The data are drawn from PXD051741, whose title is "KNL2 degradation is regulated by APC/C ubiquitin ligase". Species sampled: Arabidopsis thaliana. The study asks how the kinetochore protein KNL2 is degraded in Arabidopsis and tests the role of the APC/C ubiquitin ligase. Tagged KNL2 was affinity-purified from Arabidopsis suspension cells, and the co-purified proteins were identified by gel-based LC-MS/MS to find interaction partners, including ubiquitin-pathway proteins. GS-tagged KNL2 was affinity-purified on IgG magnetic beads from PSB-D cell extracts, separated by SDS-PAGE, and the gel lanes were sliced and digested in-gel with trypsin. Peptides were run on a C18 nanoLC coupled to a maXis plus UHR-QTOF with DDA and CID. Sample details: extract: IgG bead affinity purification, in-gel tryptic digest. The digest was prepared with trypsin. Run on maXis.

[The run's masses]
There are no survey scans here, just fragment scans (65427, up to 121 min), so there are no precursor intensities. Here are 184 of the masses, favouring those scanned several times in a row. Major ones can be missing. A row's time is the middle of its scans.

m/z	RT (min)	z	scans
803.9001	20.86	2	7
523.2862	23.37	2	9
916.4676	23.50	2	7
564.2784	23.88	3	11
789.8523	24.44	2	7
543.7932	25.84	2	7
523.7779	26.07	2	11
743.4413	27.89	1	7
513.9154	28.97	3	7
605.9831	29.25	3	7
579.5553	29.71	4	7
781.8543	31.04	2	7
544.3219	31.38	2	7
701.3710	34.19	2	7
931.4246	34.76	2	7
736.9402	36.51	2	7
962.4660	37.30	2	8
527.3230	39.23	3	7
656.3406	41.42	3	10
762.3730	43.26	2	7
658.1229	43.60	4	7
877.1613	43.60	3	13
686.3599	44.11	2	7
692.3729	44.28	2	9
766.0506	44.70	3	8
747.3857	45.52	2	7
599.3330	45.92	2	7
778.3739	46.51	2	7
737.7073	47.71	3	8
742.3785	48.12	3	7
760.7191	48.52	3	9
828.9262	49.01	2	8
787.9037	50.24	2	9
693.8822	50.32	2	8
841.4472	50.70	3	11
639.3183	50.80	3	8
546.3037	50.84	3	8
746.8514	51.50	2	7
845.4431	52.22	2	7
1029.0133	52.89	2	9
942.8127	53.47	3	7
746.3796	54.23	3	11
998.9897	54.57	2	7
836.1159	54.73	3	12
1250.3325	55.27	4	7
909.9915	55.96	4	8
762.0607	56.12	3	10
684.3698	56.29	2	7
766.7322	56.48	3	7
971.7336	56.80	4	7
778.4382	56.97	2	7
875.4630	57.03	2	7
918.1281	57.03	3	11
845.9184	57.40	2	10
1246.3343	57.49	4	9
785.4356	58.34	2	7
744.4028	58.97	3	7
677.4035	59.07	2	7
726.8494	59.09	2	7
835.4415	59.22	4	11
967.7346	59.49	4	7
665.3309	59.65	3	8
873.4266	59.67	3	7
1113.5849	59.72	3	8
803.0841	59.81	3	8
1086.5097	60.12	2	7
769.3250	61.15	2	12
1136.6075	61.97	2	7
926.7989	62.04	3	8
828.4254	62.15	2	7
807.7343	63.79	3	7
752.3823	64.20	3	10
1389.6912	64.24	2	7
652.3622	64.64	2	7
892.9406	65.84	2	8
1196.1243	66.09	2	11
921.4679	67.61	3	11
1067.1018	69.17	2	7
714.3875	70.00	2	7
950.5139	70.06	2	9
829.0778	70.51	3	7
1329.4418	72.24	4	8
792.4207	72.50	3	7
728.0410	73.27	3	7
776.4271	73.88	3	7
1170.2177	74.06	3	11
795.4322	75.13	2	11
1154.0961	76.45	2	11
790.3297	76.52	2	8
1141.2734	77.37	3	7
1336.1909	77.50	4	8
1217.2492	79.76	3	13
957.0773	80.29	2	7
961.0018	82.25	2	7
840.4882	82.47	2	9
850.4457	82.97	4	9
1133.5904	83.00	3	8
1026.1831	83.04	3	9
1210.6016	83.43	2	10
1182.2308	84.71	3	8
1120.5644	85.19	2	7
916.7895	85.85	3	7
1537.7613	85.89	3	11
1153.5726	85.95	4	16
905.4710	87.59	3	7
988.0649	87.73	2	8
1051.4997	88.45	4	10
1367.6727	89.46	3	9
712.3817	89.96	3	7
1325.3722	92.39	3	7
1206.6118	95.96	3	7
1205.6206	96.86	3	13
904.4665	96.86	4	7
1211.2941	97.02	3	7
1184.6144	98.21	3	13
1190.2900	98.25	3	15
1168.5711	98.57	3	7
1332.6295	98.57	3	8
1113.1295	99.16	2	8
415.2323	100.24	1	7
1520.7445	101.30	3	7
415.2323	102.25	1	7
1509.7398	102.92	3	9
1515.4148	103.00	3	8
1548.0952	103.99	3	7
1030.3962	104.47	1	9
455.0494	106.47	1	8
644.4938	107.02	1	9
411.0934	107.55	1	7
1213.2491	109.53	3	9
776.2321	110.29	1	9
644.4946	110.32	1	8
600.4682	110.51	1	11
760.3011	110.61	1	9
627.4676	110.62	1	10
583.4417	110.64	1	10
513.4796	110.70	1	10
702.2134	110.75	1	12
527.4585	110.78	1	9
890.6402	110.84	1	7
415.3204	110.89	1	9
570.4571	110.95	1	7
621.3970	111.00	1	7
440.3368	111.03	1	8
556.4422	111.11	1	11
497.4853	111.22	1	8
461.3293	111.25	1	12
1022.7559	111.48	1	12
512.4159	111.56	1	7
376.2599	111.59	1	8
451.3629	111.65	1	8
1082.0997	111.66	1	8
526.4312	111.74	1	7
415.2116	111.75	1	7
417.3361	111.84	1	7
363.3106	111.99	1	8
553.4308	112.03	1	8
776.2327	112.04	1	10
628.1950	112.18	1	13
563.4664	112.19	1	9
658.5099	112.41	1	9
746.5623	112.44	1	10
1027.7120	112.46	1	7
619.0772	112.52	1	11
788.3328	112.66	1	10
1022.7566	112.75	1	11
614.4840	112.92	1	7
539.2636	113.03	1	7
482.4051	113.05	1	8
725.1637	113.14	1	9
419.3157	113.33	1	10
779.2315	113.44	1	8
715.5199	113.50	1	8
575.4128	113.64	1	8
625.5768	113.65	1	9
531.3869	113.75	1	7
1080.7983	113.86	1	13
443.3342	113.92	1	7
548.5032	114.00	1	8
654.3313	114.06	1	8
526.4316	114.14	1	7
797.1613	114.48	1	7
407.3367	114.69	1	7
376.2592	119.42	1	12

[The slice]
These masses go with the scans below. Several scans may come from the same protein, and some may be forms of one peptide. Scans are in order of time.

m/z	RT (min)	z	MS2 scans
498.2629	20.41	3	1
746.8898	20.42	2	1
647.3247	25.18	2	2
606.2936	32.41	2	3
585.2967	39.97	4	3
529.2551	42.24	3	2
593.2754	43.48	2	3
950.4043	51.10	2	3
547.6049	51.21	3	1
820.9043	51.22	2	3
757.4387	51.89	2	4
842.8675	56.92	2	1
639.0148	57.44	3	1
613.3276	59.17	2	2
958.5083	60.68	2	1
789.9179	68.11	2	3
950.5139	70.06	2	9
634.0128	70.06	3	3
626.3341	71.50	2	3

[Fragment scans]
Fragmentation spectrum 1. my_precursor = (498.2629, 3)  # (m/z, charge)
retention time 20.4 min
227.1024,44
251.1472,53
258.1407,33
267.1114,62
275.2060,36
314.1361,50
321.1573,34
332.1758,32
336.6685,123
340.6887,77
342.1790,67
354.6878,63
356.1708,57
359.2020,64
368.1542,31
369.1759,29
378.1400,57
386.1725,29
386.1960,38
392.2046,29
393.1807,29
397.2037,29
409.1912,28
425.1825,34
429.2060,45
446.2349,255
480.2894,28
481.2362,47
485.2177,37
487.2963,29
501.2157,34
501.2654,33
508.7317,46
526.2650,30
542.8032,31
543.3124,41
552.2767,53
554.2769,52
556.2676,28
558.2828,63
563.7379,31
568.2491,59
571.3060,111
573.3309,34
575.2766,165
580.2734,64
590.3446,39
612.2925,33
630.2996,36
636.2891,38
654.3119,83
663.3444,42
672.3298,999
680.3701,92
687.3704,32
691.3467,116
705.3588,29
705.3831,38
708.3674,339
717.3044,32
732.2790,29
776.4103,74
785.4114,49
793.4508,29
Best hit: KALEEHIPESPSR [99%]
Labelled peaks: int(PE) 227.1024 | int(PES) 314.1361 | y6²⁺ 336.6685 | y3-NH3 342.1790 | b6²⁺ 354.6878 | y3 359.2020 | y4-NH3 429.2060 | y4 446.2349 | y9²⁺ 526.2650 | a5 543.3124 | b5-NH3 554.2769 | b5 571.3060 | y5 575.2766 | y6-H2O 654.3119 | y6 672.3298 | a6 680.3701 | b6-NH3 691.3467 | b6 708.3674 | y7 785.4114

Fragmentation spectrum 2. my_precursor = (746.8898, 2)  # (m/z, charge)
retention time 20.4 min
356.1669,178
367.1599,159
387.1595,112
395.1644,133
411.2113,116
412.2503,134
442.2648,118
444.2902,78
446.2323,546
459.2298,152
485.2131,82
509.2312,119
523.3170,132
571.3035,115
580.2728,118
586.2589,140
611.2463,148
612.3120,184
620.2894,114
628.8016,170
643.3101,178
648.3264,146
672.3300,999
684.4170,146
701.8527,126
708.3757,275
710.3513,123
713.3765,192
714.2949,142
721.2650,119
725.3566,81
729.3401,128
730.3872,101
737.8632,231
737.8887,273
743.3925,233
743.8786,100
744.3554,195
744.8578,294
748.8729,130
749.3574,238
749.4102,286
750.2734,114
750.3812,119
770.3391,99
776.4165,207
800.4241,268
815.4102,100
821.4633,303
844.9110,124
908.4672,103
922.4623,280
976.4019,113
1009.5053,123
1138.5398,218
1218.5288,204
Same neutral mass as scan 1, in a different charge state and at about the same time. Recurring here: scan 1's b5, b6, y4 and y6.
Best hit: KALEEHIPESPSR [90%]
Labelled peaks: b4 442.2648 | y4 446.2323 | int(LEEH) 509.2312 | b5 571.3035 | y6 672.3300 | b6 708.3757 | prec-H2O²⁺ 737.8887 | b7 821.4633 | y8 922.4623

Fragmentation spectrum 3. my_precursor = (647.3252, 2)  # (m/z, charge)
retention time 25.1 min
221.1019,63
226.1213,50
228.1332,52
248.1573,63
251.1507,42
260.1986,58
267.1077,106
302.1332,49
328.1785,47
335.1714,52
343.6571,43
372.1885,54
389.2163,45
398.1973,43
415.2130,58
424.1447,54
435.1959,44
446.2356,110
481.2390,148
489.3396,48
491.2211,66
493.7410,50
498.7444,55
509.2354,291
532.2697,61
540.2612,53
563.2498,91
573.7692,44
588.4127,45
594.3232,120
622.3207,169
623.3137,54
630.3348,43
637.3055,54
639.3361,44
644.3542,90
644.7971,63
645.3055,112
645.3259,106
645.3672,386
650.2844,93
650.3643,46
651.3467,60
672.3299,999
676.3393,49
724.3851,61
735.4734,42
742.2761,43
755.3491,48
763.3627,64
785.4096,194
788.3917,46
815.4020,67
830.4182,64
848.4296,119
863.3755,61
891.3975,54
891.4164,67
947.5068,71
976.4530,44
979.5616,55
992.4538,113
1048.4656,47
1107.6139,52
Against scan 2, this peptide measures about 199.13 Da lighter. Recurring here: scan 2's y4 and y6. Shifted by that mass: scan 2's b6 to 509.2354 (b4 here), b7 to 622.3207 (b5 here).
Best hit: LEEHIPESPSR [60%]
Labelled peaks: y4 446.2356 | a4 481.2390 | b4-H2O 491.2211 | b4 509.2354 | a5 594.3232 | b5 622.3207 | y6 672.3299 | y7 785.4096

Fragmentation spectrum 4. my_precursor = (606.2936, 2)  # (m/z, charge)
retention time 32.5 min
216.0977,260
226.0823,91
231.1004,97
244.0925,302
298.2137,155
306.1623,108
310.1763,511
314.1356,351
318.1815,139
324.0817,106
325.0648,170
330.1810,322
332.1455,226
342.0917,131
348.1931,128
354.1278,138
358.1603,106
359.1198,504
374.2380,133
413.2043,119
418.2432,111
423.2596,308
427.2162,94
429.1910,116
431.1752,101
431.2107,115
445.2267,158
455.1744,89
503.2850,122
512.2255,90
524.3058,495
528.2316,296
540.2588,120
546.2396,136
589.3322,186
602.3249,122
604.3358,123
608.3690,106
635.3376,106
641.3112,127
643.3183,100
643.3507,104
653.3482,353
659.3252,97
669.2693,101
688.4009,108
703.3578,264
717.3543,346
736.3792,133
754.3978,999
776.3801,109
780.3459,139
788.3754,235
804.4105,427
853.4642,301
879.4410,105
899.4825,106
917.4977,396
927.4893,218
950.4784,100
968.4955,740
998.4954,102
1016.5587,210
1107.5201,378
Best hit: NEDVTETLYK [99%]
Labelled peaks: a2 216.0977 | b2-H2O 226.0823 | b2 244.0925 | y2 310.1763 | int(TET-H2O) 314.1356 | int(TET) 332.1455 | b3-NH3 342.0917 | b3 359.1198 | y3 423.2596 | int(VTET) 431.2107 | int(TETL) 445.2267 | y4 524.3058 | y5-H2O 635.3376 | y5 653.3482 | y6-H2O 736.3792 | y6 754.3978 | y7 853.4642 | y8-H2O 950.4784 | y8 968.4955

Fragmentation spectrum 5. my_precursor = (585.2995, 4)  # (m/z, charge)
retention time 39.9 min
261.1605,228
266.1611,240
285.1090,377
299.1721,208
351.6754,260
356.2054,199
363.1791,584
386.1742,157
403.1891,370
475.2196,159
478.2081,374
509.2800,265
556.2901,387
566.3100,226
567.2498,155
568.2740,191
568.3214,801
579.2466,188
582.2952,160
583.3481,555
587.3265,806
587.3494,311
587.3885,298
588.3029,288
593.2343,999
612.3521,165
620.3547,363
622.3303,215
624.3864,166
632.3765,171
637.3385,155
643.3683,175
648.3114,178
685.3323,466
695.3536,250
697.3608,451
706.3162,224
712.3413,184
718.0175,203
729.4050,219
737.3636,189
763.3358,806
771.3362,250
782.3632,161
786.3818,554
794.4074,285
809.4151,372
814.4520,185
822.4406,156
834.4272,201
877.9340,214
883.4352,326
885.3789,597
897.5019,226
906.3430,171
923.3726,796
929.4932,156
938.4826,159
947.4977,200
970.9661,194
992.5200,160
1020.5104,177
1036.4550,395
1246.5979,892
Best hit: VAQVDASGVHKPLIC[+57.0215]GLDDMGR [90%]
Labelled peaks: b3 299.1721 | y3 363.1791 | y4 478.2081 | y5 593.2343 | y6 706.3162 | y7 763.3358 | b9-H2O 809.4151 | y15²⁺ 834.4272 | y16²⁺ 877.9340 | y8-NH3 906.3430 | y8 923.3726 | y18²⁺ 970.9661 | y19²⁺ 1020.5104 | y9 1036.4550 | y11 1246.5979

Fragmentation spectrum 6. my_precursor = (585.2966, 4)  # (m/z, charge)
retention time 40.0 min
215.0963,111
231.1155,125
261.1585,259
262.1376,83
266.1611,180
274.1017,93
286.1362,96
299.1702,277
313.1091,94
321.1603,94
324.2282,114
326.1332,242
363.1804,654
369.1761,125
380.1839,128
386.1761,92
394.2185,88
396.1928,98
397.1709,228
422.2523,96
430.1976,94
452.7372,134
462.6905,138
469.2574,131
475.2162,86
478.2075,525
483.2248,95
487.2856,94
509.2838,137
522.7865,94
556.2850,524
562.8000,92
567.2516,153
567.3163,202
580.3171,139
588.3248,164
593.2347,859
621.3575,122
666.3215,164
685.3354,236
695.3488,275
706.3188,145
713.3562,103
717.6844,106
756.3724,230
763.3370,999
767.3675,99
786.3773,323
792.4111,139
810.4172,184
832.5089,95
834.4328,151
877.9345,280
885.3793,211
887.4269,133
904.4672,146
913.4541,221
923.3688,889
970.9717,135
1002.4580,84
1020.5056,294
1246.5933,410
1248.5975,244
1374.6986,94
The same precursor as scan 5 and at about the same time. Recurring here: scan 5's y6, y7, y8, y11, y15²⁺, y16²⁺, y18²⁺ and y19²⁺.
Best hit: VAQVDASGVHKPLIC[+57.0215]GLDDMGR [99%]
Labelled peaks: int(HK) 266.1611 | int(DAS) 274.1017 | b3 299.1702 | int(PLI) 324.2282 | y3 363.1804 | int(GVHK) 422.2523 | y4 478.2075 | y5 593.2347 | y6 706.3188 | y13²⁺ 756.3724 | y7 763.3370 | y15²⁺ 834.4328 | y16²⁺ 877.9345 | y17²⁺ 913.4541 | y8 923.3688 | y18²⁺ 970.9717 | y19²⁺ 1020.5056 | y11 1246.5933 | y12 1374.6986

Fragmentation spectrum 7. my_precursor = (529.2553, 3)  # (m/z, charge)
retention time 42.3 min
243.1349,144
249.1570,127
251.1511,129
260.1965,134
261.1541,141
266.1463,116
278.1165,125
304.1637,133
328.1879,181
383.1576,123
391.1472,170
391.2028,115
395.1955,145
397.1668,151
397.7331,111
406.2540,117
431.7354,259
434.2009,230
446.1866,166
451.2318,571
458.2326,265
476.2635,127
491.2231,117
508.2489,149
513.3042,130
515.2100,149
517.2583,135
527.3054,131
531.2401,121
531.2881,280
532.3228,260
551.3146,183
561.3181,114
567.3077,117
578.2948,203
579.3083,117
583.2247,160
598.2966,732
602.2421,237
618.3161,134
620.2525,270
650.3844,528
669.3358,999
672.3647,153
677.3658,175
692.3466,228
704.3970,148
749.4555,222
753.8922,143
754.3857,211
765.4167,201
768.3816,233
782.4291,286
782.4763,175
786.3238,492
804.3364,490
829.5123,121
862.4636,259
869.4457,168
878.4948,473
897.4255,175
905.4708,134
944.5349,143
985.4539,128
Best hit: KSDDSSPSIAFFER [99%]
Labelled peaks: y2 304.1637 | y3-NH3 434.2009 | b4 446.1866 | y3 451.2318 | b5-H2O 515.2100 | y4 598.2966 | b6-H2O 602.2421 | b6 620.2525 | y5 669.3358 | y6 782.4291 | b8-H2O 786.3238 | b8 804.3364 | y7 869.4457

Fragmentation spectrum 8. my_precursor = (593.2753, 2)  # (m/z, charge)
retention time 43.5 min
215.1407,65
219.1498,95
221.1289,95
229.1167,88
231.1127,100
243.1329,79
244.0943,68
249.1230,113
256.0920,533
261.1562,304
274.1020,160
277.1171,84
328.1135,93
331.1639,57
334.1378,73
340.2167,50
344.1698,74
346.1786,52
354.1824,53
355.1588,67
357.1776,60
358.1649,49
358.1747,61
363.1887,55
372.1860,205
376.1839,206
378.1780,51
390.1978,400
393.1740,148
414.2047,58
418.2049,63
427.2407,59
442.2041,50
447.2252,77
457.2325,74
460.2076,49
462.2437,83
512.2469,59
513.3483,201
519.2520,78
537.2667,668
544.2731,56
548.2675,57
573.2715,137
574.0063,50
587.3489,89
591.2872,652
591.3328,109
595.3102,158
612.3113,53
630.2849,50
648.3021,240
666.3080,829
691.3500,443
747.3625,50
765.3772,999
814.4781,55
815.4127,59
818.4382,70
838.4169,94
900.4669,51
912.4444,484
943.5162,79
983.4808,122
Best hit: DSAFVEFEGGK [99%]
Labelled peaks: int(VE) 229.1167 | int(EGG) 244.0943 | int(EF-CO) 249.1230 | b3-H2O 256.0920 | y3 261.1562 | b3 274.1020 | int(EF) 277.1171 | int(FEG) 334.1378 | int(FVE-H2O) 358.1747 | y4-H2O 372.1860 | int(FVE) 376.1839 | y4 390.1978 | int(AFVE) 447.2252 | y5-H2O 519.2520 | y5 537.2667 | y6-H2O 648.3021 | y6 666.3080 | y7-H2O 747.3625 | y7 765.3772 | y8 912.4444 | y9 983.4808

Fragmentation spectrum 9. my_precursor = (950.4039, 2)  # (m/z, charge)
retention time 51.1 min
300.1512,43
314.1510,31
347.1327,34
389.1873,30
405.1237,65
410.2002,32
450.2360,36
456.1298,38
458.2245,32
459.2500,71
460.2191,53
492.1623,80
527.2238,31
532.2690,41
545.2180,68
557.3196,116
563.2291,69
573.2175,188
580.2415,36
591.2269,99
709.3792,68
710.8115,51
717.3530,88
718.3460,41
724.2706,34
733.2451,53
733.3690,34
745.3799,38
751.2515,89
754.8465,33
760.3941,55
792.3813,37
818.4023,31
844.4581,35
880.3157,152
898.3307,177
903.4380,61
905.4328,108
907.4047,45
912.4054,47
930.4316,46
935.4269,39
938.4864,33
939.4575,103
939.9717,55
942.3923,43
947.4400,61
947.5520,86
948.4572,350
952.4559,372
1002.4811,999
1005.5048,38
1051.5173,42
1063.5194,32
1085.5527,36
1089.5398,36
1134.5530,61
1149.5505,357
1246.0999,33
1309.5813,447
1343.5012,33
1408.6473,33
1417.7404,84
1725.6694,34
Best hit: SSDDSVC[+57.0215]FPSTC[+57.0215]PWVR [99%]
Labelled peaks: b4 405.1237 | b5 492.1623 | int(TC[+57.0215]PW) 545.2180 | y4 557.3196 | a6 563.2291 | b6-H2O 573.2175 | b6 591.2269 | y5 717.3530 | b7-H2O 733.2451 | b7 751.2515 | y6 818.4023 | b8-H2O 880.3157 | b8 898.3307 | y7 905.4328 | y8 1002.4811 | y9 1149.5505 | y10 1309.5813 | b12 1343.5012 | y11 1408.6473 | b15 1725.6694

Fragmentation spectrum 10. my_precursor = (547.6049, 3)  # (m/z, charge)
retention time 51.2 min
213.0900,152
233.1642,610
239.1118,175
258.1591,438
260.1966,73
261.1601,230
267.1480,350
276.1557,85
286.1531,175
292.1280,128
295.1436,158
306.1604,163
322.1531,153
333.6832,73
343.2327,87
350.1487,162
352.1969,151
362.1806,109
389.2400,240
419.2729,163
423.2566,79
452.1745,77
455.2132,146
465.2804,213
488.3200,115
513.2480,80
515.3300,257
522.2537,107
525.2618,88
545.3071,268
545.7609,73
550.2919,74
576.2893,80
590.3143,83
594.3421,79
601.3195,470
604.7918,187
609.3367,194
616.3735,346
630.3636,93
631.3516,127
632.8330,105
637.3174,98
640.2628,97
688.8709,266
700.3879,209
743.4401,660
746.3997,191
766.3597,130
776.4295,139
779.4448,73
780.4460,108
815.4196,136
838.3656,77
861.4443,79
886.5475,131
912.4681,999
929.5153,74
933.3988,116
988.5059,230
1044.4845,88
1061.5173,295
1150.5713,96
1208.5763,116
Best hit: VWFFSNNHWYLK [99%]
Labelled peaks: a2 258.1591 | y2 260.1966 | b2 286.1531 | y3 423.2566 | y8-H2O²⁺ 522.2537 | y9²⁺ 604.7918 | y4 609.3367 | y5 746.3997 | y8-NH3 1044.4845 | y8 1061.5173 | y9 1208.5763
Probable co-eluting peptide: LFLLTHPDVPDIEK (3+), giving b2 261.1601 | y2 276.1557 | y3 389.2400 | y5 601.3195 | y6 700.3879 | y8 912.4681 | y10 1150.5713

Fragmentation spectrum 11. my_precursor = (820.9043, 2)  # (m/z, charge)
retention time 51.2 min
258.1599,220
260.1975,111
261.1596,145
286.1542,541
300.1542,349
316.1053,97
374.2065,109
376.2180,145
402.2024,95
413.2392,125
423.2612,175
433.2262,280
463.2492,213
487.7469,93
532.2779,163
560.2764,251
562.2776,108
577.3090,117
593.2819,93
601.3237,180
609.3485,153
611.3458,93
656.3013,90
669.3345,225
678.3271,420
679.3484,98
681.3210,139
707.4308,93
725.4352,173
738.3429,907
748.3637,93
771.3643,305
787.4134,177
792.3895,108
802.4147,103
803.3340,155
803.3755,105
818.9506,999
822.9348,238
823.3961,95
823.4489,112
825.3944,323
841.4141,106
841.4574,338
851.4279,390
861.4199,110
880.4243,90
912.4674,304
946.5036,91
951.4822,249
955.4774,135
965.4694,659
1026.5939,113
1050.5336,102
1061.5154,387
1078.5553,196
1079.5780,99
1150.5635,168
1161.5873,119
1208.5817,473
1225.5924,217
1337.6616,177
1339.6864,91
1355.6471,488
Same neutral mass as scan 10, in a different charge state and at about the same time. Recurring here: scan 10's b2, y2, y3, y4, y8 and y9.
Best hit: VWFFSNNHWYLK [99%]
Labelled peaks: a2 258.1599 | y2 260.1975 | b2 286.1542 | y3 423.2612 | b3 433.2262 | y7²⁺ 487.7469 | b4-H2O 562.2776 | y4 609.3485 | y10-H2O²⁺ 669.3345 | y10²⁺ 678.3271 | y11²⁺ 771.3643 | y8 1061.5154 | y9 1208.5817 | y10-H2O 1337.6616 | y10 1355.6471

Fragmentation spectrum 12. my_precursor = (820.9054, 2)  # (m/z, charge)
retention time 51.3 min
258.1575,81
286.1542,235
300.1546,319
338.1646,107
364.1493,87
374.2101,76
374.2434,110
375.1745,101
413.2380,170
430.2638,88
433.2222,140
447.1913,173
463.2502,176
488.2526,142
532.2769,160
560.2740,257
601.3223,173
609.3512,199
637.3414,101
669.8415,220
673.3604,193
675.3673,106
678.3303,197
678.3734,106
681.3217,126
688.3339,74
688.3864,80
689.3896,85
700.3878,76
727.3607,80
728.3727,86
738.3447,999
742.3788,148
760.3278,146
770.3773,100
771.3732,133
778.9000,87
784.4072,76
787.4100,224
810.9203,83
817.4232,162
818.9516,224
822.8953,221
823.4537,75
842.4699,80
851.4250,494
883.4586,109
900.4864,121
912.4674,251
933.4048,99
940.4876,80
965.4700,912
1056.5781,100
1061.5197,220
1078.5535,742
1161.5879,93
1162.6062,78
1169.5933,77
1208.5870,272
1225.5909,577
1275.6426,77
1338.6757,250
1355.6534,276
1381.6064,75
The same precursor as scan 11 and at about the same time. The peaks in common include that scan's b2, b3, y4, y8, y9, y10, y10²⁺ and y11²⁺.
Best hit: VWFFSNNHWYLK [99%]
Labelled peaks: a2 258.1575 | b2 286.1542 | b3 433.2222 | y4 609.3512 | y10²⁺ 678.3303 | y11²⁺ 771.3732 | y8 1061.5197 | y9 1208.5870 | y10 1355.6534 | b10 1381.6064

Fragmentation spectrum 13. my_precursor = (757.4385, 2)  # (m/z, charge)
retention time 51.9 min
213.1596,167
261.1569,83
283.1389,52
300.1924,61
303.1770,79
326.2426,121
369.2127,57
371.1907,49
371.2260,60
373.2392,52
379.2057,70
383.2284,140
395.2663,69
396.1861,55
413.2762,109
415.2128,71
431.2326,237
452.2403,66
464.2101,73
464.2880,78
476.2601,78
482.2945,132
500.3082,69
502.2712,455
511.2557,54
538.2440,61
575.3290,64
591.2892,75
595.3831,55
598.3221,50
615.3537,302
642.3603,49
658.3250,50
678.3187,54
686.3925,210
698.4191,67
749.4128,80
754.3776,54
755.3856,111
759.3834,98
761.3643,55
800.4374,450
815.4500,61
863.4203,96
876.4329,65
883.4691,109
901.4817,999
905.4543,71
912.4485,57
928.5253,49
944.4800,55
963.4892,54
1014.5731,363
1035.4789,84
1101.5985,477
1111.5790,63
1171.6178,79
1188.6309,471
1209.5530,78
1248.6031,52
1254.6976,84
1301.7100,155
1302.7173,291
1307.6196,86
Best hit: LVLSSITNALAQQR [99%]
Labelled peaks: b2 213.1596 | int(VLS) 300.1924 | y2 303.1770 | b3 326.2426 | b4-H2O 395.2663 | b4 413.2762 | y3 431.2326 | b5-H2O 482.2945 | b5 500.3082 | y4 502.2712 | b6-H2O 595.3831 | y5-NH3 598.3221 | y5 615.3537 | y12-H2O²⁺ 642.3603 | y6 686.3925 | y7 800.4374 | y8-H2O 883.4691 | y8 901.4817 | y9 1014.5731 | y10 1101.5985 | y11 1188.6309 | y12 1301.7100

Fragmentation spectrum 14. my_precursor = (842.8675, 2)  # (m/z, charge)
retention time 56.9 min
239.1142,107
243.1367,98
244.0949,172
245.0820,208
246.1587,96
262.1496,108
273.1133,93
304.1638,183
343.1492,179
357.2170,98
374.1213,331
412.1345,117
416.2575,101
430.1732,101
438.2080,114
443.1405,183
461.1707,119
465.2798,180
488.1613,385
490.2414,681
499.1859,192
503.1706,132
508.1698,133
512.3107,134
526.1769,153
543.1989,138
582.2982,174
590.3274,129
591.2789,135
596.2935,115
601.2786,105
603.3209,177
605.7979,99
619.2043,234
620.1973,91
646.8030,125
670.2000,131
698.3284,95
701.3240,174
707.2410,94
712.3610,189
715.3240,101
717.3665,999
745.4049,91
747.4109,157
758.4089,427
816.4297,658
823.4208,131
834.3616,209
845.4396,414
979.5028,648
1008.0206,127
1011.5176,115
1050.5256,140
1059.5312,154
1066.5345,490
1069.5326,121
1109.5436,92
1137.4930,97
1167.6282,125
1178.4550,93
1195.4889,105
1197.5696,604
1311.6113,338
Best hit: DEENMSYVNIWER [99%]
Labelled peaks: y2 304.1638 | b3 374.1213 | b4 488.1613 | y3 490.2414 | y4 603.3209 | b5 619.2043 | y5 717.3665 | y6 816.4297 | prec-NH3²⁺ 834.3616 | y7 979.5028 | y8 1066.5345 | b10-NH3 1178.4550 | b10 1195.4889 | y9 1197.5696 | y10 1311.6113

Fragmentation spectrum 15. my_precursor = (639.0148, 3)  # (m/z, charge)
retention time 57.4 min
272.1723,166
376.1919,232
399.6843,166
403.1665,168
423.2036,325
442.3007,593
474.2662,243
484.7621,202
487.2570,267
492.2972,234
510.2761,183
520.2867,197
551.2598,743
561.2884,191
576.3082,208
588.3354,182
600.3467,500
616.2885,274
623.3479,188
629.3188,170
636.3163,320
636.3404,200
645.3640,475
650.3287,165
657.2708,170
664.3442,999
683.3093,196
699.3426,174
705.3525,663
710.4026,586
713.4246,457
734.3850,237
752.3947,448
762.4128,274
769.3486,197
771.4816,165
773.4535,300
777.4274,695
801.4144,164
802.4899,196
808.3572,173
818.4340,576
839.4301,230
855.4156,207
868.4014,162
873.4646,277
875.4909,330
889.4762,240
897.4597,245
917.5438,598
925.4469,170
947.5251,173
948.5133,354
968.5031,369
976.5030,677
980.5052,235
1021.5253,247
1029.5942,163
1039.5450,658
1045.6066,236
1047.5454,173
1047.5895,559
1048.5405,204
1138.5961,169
Best hit: VIGVLNGDEAAVILQTM[+15.9949]R [90%]
Labelled peaks: y3 423.2036 | y8²⁺ 474.2662 | y4 551.2598 | y5-CH4SO 600.3467 | y5 664.3442 | y6-CH4SO 713.4246 | y6 777.4274 | b9 897.4597 | y8 947.5251 | b10 968.5031 | b11-H2O 1021.5253 | b11 1039.5450 | b12 1138.5961

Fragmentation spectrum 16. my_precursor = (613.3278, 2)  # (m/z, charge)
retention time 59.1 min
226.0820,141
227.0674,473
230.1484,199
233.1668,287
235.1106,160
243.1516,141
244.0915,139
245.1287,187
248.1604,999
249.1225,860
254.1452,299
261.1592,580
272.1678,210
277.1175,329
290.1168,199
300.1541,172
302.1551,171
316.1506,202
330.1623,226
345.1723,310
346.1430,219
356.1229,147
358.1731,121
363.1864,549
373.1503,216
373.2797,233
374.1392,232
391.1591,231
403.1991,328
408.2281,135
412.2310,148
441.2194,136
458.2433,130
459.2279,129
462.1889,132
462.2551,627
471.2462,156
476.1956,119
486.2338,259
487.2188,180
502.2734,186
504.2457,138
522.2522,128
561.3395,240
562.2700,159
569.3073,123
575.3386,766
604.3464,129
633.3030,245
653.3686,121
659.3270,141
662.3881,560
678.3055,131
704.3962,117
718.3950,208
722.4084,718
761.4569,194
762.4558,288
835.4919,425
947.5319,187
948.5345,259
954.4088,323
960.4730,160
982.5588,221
Best hit: QDFLFIVDTK [99%]
Labelled peaks: b2-H2O 226.0820 | b2-NH3 227.0674 | y2-H2O 230.1484 | int(FL-CO) 233.1668 | b2 244.0915 | y2 248.1604 | int(FL) 261.1592 | int(VDT) 316.1506 | y3-H2O 345.1723 | y3 363.1864 | b3-H2O 373.1503 | b3 391.1591 | int(FLF) 408.2281 | y4 462.2551 | b4-H2O 486.2338 | b4-NH3 487.2188 | b4 504.2457 | y5 575.3386 | b5-H2O 633.3030 | y6-H2O 704.3962 | y6 722.4084 | y7 835.4919 | b8-H2O 960.4730 | y8 982.5588

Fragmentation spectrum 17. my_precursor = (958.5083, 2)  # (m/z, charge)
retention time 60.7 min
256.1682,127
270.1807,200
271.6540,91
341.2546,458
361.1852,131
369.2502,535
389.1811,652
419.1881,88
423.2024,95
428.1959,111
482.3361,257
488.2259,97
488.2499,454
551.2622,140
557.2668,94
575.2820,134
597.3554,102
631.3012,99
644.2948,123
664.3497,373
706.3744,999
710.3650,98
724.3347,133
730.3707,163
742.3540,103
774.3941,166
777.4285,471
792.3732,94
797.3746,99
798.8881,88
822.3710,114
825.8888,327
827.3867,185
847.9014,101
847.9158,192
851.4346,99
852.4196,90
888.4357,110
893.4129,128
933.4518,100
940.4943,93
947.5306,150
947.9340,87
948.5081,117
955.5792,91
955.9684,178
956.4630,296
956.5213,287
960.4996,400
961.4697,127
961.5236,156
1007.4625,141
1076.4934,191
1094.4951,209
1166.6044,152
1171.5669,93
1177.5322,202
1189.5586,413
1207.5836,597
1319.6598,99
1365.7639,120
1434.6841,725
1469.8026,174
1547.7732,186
Against scan 15, this peptide measures about 0.98 Da heavier. Shared peaks include that scan's y3, y4, y5, y6 and y8.
Best hit: VIGVLN[+0.9840]GDEAAVILQTM[+15.9949]R [99%]
Labelled peaks: b3 270.1807 | a4 341.2546 | b4 369.2502 | y3 423.2024 | b5 482.3361 | y4 551.2622 | b6 597.3554 | y5 664.3497 | y14²⁺ 774.3941 | y6 777.4285 | y16²⁺ 852.4196 | y8 947.5306 | y12 1319.6598 | b14 1365.7639 | y13 1434.6841 | y14 1547.7732

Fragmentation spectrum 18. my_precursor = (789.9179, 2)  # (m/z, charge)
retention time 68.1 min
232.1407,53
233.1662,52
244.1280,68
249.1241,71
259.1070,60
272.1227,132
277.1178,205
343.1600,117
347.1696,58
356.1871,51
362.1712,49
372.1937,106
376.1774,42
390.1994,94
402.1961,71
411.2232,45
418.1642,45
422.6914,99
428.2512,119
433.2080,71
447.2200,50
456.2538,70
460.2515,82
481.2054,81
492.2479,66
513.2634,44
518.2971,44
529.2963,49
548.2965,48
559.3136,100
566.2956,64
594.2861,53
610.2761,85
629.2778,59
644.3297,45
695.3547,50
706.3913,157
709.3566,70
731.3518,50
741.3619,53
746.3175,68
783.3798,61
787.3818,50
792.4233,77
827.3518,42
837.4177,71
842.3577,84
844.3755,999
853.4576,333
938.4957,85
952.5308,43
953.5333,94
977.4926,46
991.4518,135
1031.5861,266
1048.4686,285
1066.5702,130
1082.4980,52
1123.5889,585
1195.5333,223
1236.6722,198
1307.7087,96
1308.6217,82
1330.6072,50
Best hit: GDVALGNVFFVIDGR [99%]
Labelled peaks: y2 232.1407 | a3 244.1280 | b3 272.1227 | b4 343.1600 | y3 347.1696 | a5 428.2512 | b5 456.2538 | y4 460.2515 | b6 513.2634 | y5 559.3136 | b7-NH3 610.2761 | y6 706.3913 | b8-NH3 709.3566 | y7 853.4576 | y8 952.5308 | y9 1066.5702 | y10 1123.5889 | y11 1236.6722 | y12 1307.7087

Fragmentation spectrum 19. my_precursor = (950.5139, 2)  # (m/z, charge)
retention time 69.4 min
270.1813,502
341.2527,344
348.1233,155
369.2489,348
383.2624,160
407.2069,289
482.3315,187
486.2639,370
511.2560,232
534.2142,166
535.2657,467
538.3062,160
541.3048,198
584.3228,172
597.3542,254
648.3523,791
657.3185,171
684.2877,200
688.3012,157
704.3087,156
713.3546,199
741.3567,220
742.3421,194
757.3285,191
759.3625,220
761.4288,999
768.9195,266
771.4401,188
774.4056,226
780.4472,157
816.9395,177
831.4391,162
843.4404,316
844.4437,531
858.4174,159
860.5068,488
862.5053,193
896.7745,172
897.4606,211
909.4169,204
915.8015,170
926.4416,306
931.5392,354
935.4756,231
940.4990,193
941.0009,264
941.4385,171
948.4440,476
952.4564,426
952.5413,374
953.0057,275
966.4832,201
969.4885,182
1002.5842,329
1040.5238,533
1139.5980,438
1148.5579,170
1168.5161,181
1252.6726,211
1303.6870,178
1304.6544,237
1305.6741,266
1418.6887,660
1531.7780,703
Compared with scan 17, the neutral mass is about 15.99 Da lighter. Shared peaks include scan 17's b3, b4, b5 and b6. Shifted by that mass: that scan's y3 to 407.2069, y4 to 535.2657, y5 to 648.3523, y6 to 761.4288, y8 to 931.5392.
Best hit: VIGVLN[+0.9840]GDEAAVILQTMR [90%]
Labelled peaks: b3 270.1813 | a4 341.2527 | b4 369.2489 | int(IGVL) 383.2624 | y3 407.2069 | b5 482.3315 | y4 535.2657 | b6 597.3542 | y5 648.3523 | y6 761.4288 | y16²⁺ 844.4437 | y7 860.5068 | y8 931.5392 | b10-NH3 952.4564 | b10 969.4885 | y9 1002.5842 | b11 1040.5238 | b12 1139.5980 | b13 1252.6726 | y12 1303.6870 | y13 1418.6887 | y14 1531.7780

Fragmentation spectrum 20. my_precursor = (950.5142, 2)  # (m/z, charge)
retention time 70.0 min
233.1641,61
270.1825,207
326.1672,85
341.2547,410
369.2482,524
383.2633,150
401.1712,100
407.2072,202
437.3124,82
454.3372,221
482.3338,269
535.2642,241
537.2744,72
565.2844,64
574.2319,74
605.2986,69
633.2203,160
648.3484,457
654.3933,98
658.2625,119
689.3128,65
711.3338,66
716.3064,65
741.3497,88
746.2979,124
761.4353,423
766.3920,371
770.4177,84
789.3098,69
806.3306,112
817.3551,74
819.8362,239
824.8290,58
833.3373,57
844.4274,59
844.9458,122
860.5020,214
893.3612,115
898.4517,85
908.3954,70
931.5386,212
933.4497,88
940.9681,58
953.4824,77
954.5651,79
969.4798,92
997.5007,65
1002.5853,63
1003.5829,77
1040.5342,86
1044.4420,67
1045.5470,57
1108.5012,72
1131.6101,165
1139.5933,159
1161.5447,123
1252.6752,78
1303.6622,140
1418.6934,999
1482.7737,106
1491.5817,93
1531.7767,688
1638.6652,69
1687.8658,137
Same precursor as scan 19. Shared peaks include that scan's y6, y7, y8, y9, y12, y13, y14 and y16²⁺.
Best hit: VIGVLN[+0.9840]GDEAAVILQTMR [99%]
Labelled peaks: b3 270.1825 | a4 341.2547 | b4 369.2482 | int(IGVL) 383.2633 | y3 407.2072 | a5 454.3372 | b5 482.3338 | y4 535.2642 | y5 648.3484 | y6 761.4353 | y14²⁺ 766.3920 | y16²⁺ 844.4274 | y7 860.5020 | b9 898.4517 | y8 931.5386 | b10 969.4798 | y9 1002.5853 | y9+i 1003.5829 | b11 1040.5342 | y10 1131.6101 | b12 1139.5933 | b13 1252.6752 | y12 1303.6622 | y13 1418.6934 | y14 1531.7767 | y16 1687.8658

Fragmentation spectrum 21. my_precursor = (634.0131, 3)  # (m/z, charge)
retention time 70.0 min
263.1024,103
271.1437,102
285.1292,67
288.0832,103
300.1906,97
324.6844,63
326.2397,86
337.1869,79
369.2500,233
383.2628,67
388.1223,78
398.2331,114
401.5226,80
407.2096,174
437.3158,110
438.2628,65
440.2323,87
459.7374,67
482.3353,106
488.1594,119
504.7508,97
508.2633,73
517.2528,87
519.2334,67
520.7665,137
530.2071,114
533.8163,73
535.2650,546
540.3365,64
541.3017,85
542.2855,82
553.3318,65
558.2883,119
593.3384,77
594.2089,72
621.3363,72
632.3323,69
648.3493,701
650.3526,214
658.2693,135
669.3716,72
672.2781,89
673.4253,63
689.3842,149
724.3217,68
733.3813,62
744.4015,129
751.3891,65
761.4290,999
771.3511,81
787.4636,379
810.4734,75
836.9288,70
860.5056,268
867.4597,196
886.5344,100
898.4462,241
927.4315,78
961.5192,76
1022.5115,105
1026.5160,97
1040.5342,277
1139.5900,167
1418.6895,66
The same neutral mass as scan 20, in a different charge state and at about the same time. The peaks in common include scan 20's b11, b12, y3, y4, y5, y6, y7 and y13.
Best hit: VIGVLN[+0.9840]GDEAAVILQTMR [85%]
Labelled peaks: int(N[+0.9840]GD) 288.0832 | y5²⁺ 324.6844 | b4 369.2500 | int(IGVL) 383.2628 | y3 407.2096 | b5 482.3353 | y4-H2O 517.2528 | y4 535.2650 | y5 648.3493 | y6-NH3 744.4015 | b8-H2O 751.3891 | y6 761.4290 | y7 860.5056 | b9 898.4462 | b11-H2O 1022.5115 | b11 1040.5342 | b12 1139.5900 | y13 1418.6895

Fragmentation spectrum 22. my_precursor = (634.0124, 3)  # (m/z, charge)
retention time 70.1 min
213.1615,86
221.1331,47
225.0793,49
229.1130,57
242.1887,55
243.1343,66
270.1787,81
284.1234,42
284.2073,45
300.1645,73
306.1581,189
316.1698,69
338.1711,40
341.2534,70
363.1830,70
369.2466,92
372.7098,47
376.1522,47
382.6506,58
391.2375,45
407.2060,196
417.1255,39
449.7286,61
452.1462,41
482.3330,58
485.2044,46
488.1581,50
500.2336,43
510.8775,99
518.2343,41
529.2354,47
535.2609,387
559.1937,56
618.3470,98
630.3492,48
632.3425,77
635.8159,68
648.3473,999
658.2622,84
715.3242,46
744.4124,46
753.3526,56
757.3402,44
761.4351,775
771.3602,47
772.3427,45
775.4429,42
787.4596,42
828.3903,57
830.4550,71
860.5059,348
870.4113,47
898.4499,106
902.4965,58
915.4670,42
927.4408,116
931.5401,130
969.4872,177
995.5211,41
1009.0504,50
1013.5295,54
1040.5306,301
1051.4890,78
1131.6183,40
Same neutral mass as scan 20, at another charge and at about the same time. Recurring here: scan 20's b11, y3, y4, y5, y6, y7, y8 and y10.
Best hit: VIGVLN[+0.9840]GDEAAVILQTMR [95%]
Labelled peaks: b2 213.1615 | a3 242.1887 | b3 270.1787 | y2 306.1581 | y5-NH3²⁺ 316.1698 | a4 341.2534 | b4 369.2466 | y6-NH3²⁺ 372.7098 | y3 407.2060 | int(N[+0.9840]GDE) 417.1255 | b5 482.3330 | y4-NH3 518.2343 | y4 535.2609 | y5-H2O 630.3492 | y5 648.3473 | y6-NH3 744.4124 | y6 761.4351 | y7 860.5059 | b9 898.4499 | y8 931.5401 | b10 969.4872 | b11 1040.5306 | y10 1131.6183

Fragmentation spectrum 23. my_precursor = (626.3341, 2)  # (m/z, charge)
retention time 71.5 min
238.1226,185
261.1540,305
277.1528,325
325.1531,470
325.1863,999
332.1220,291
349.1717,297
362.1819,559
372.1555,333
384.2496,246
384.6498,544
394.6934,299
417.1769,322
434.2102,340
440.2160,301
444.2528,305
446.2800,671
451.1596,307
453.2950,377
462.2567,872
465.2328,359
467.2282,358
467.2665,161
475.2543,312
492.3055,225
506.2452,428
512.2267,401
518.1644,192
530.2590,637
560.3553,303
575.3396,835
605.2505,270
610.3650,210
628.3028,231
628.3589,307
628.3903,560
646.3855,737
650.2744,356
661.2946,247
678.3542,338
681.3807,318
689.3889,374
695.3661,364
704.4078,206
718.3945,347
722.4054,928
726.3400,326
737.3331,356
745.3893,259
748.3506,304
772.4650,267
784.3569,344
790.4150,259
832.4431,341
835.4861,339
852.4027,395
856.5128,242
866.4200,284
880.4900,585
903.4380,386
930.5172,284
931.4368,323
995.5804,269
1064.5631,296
Best hit: [+26.0157]-QDFLFIVDTK [40%]
Labelled peaks: b3 417.1769 | y4-H2O 444.2528 | y4 462.2567 | b4 530.2590 | y5 575.3396 | y6-H2O 704.4078 | y6 722.4054 | b6 790.4150 | y7 835.4861

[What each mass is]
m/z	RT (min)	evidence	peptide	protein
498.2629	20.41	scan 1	KALEEHIPESPSR	ELP1
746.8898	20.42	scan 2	KALEEHIPESPSR	ELP1
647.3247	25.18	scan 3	LEEHIPESPSR (uncertain)	ELP1, if the peptide is right
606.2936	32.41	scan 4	NEDVTETLYK	ELP1
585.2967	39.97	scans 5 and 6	VAQVDASGVHKPLIC[+57.0215]GLDDMGR	ELP1
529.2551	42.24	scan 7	KSDDSSPSIAFFER	ELP1
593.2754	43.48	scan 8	DSAFVEFEGGK	ELP1
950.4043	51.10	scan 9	SSDDSVC[+57.0215]FPSTC[+57.0215]PWVR	ELP1
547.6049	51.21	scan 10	VWFFSNNHWYLK	ELP1
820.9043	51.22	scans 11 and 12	VWFFSNNHWYLK	ELP1
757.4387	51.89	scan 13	LVLSSITNALAQQR	ELP1
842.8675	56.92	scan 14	DEENMSYVNIWER	ELP1
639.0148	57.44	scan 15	VIGVLNGDEAAVILQTM[+15.9949]R	ELP1
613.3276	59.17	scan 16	QDFLFIVDTK	ELP1
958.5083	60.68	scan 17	VIGVLN[+0.9840]GDEAAVILQTM[+15.9949]R	ELP1
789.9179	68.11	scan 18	GDVALGNVFFVIDGR	ELP1
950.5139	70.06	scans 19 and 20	VIGVLN[+0.9840]GDEAAVILQTMR	ELP1
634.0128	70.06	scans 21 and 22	VIGVLN[+0.9840]GDEAAVILQTMR	ELP1
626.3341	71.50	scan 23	[+26.0157]-QDFLFIVDTK (only a guess)	ELP1, if the peptide is right

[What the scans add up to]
- Scans 1, 2, 4, 5, 6, 7, 8, 9, 10, 11, 12, 13, 14, 15, 16, 17, 18, 19, 20, 21 and 22: 12 peptides of Elongator complex protein 1 (ELP1, Q9FNA4). These scans cover residues 244-257, 303-314, 537-547, 562-599, 634-643, 648-662, 665-677, 681-698, 709-722, 775-784 and 815-827 of its 1319 residues. Scans 3 and 23 may belong here too.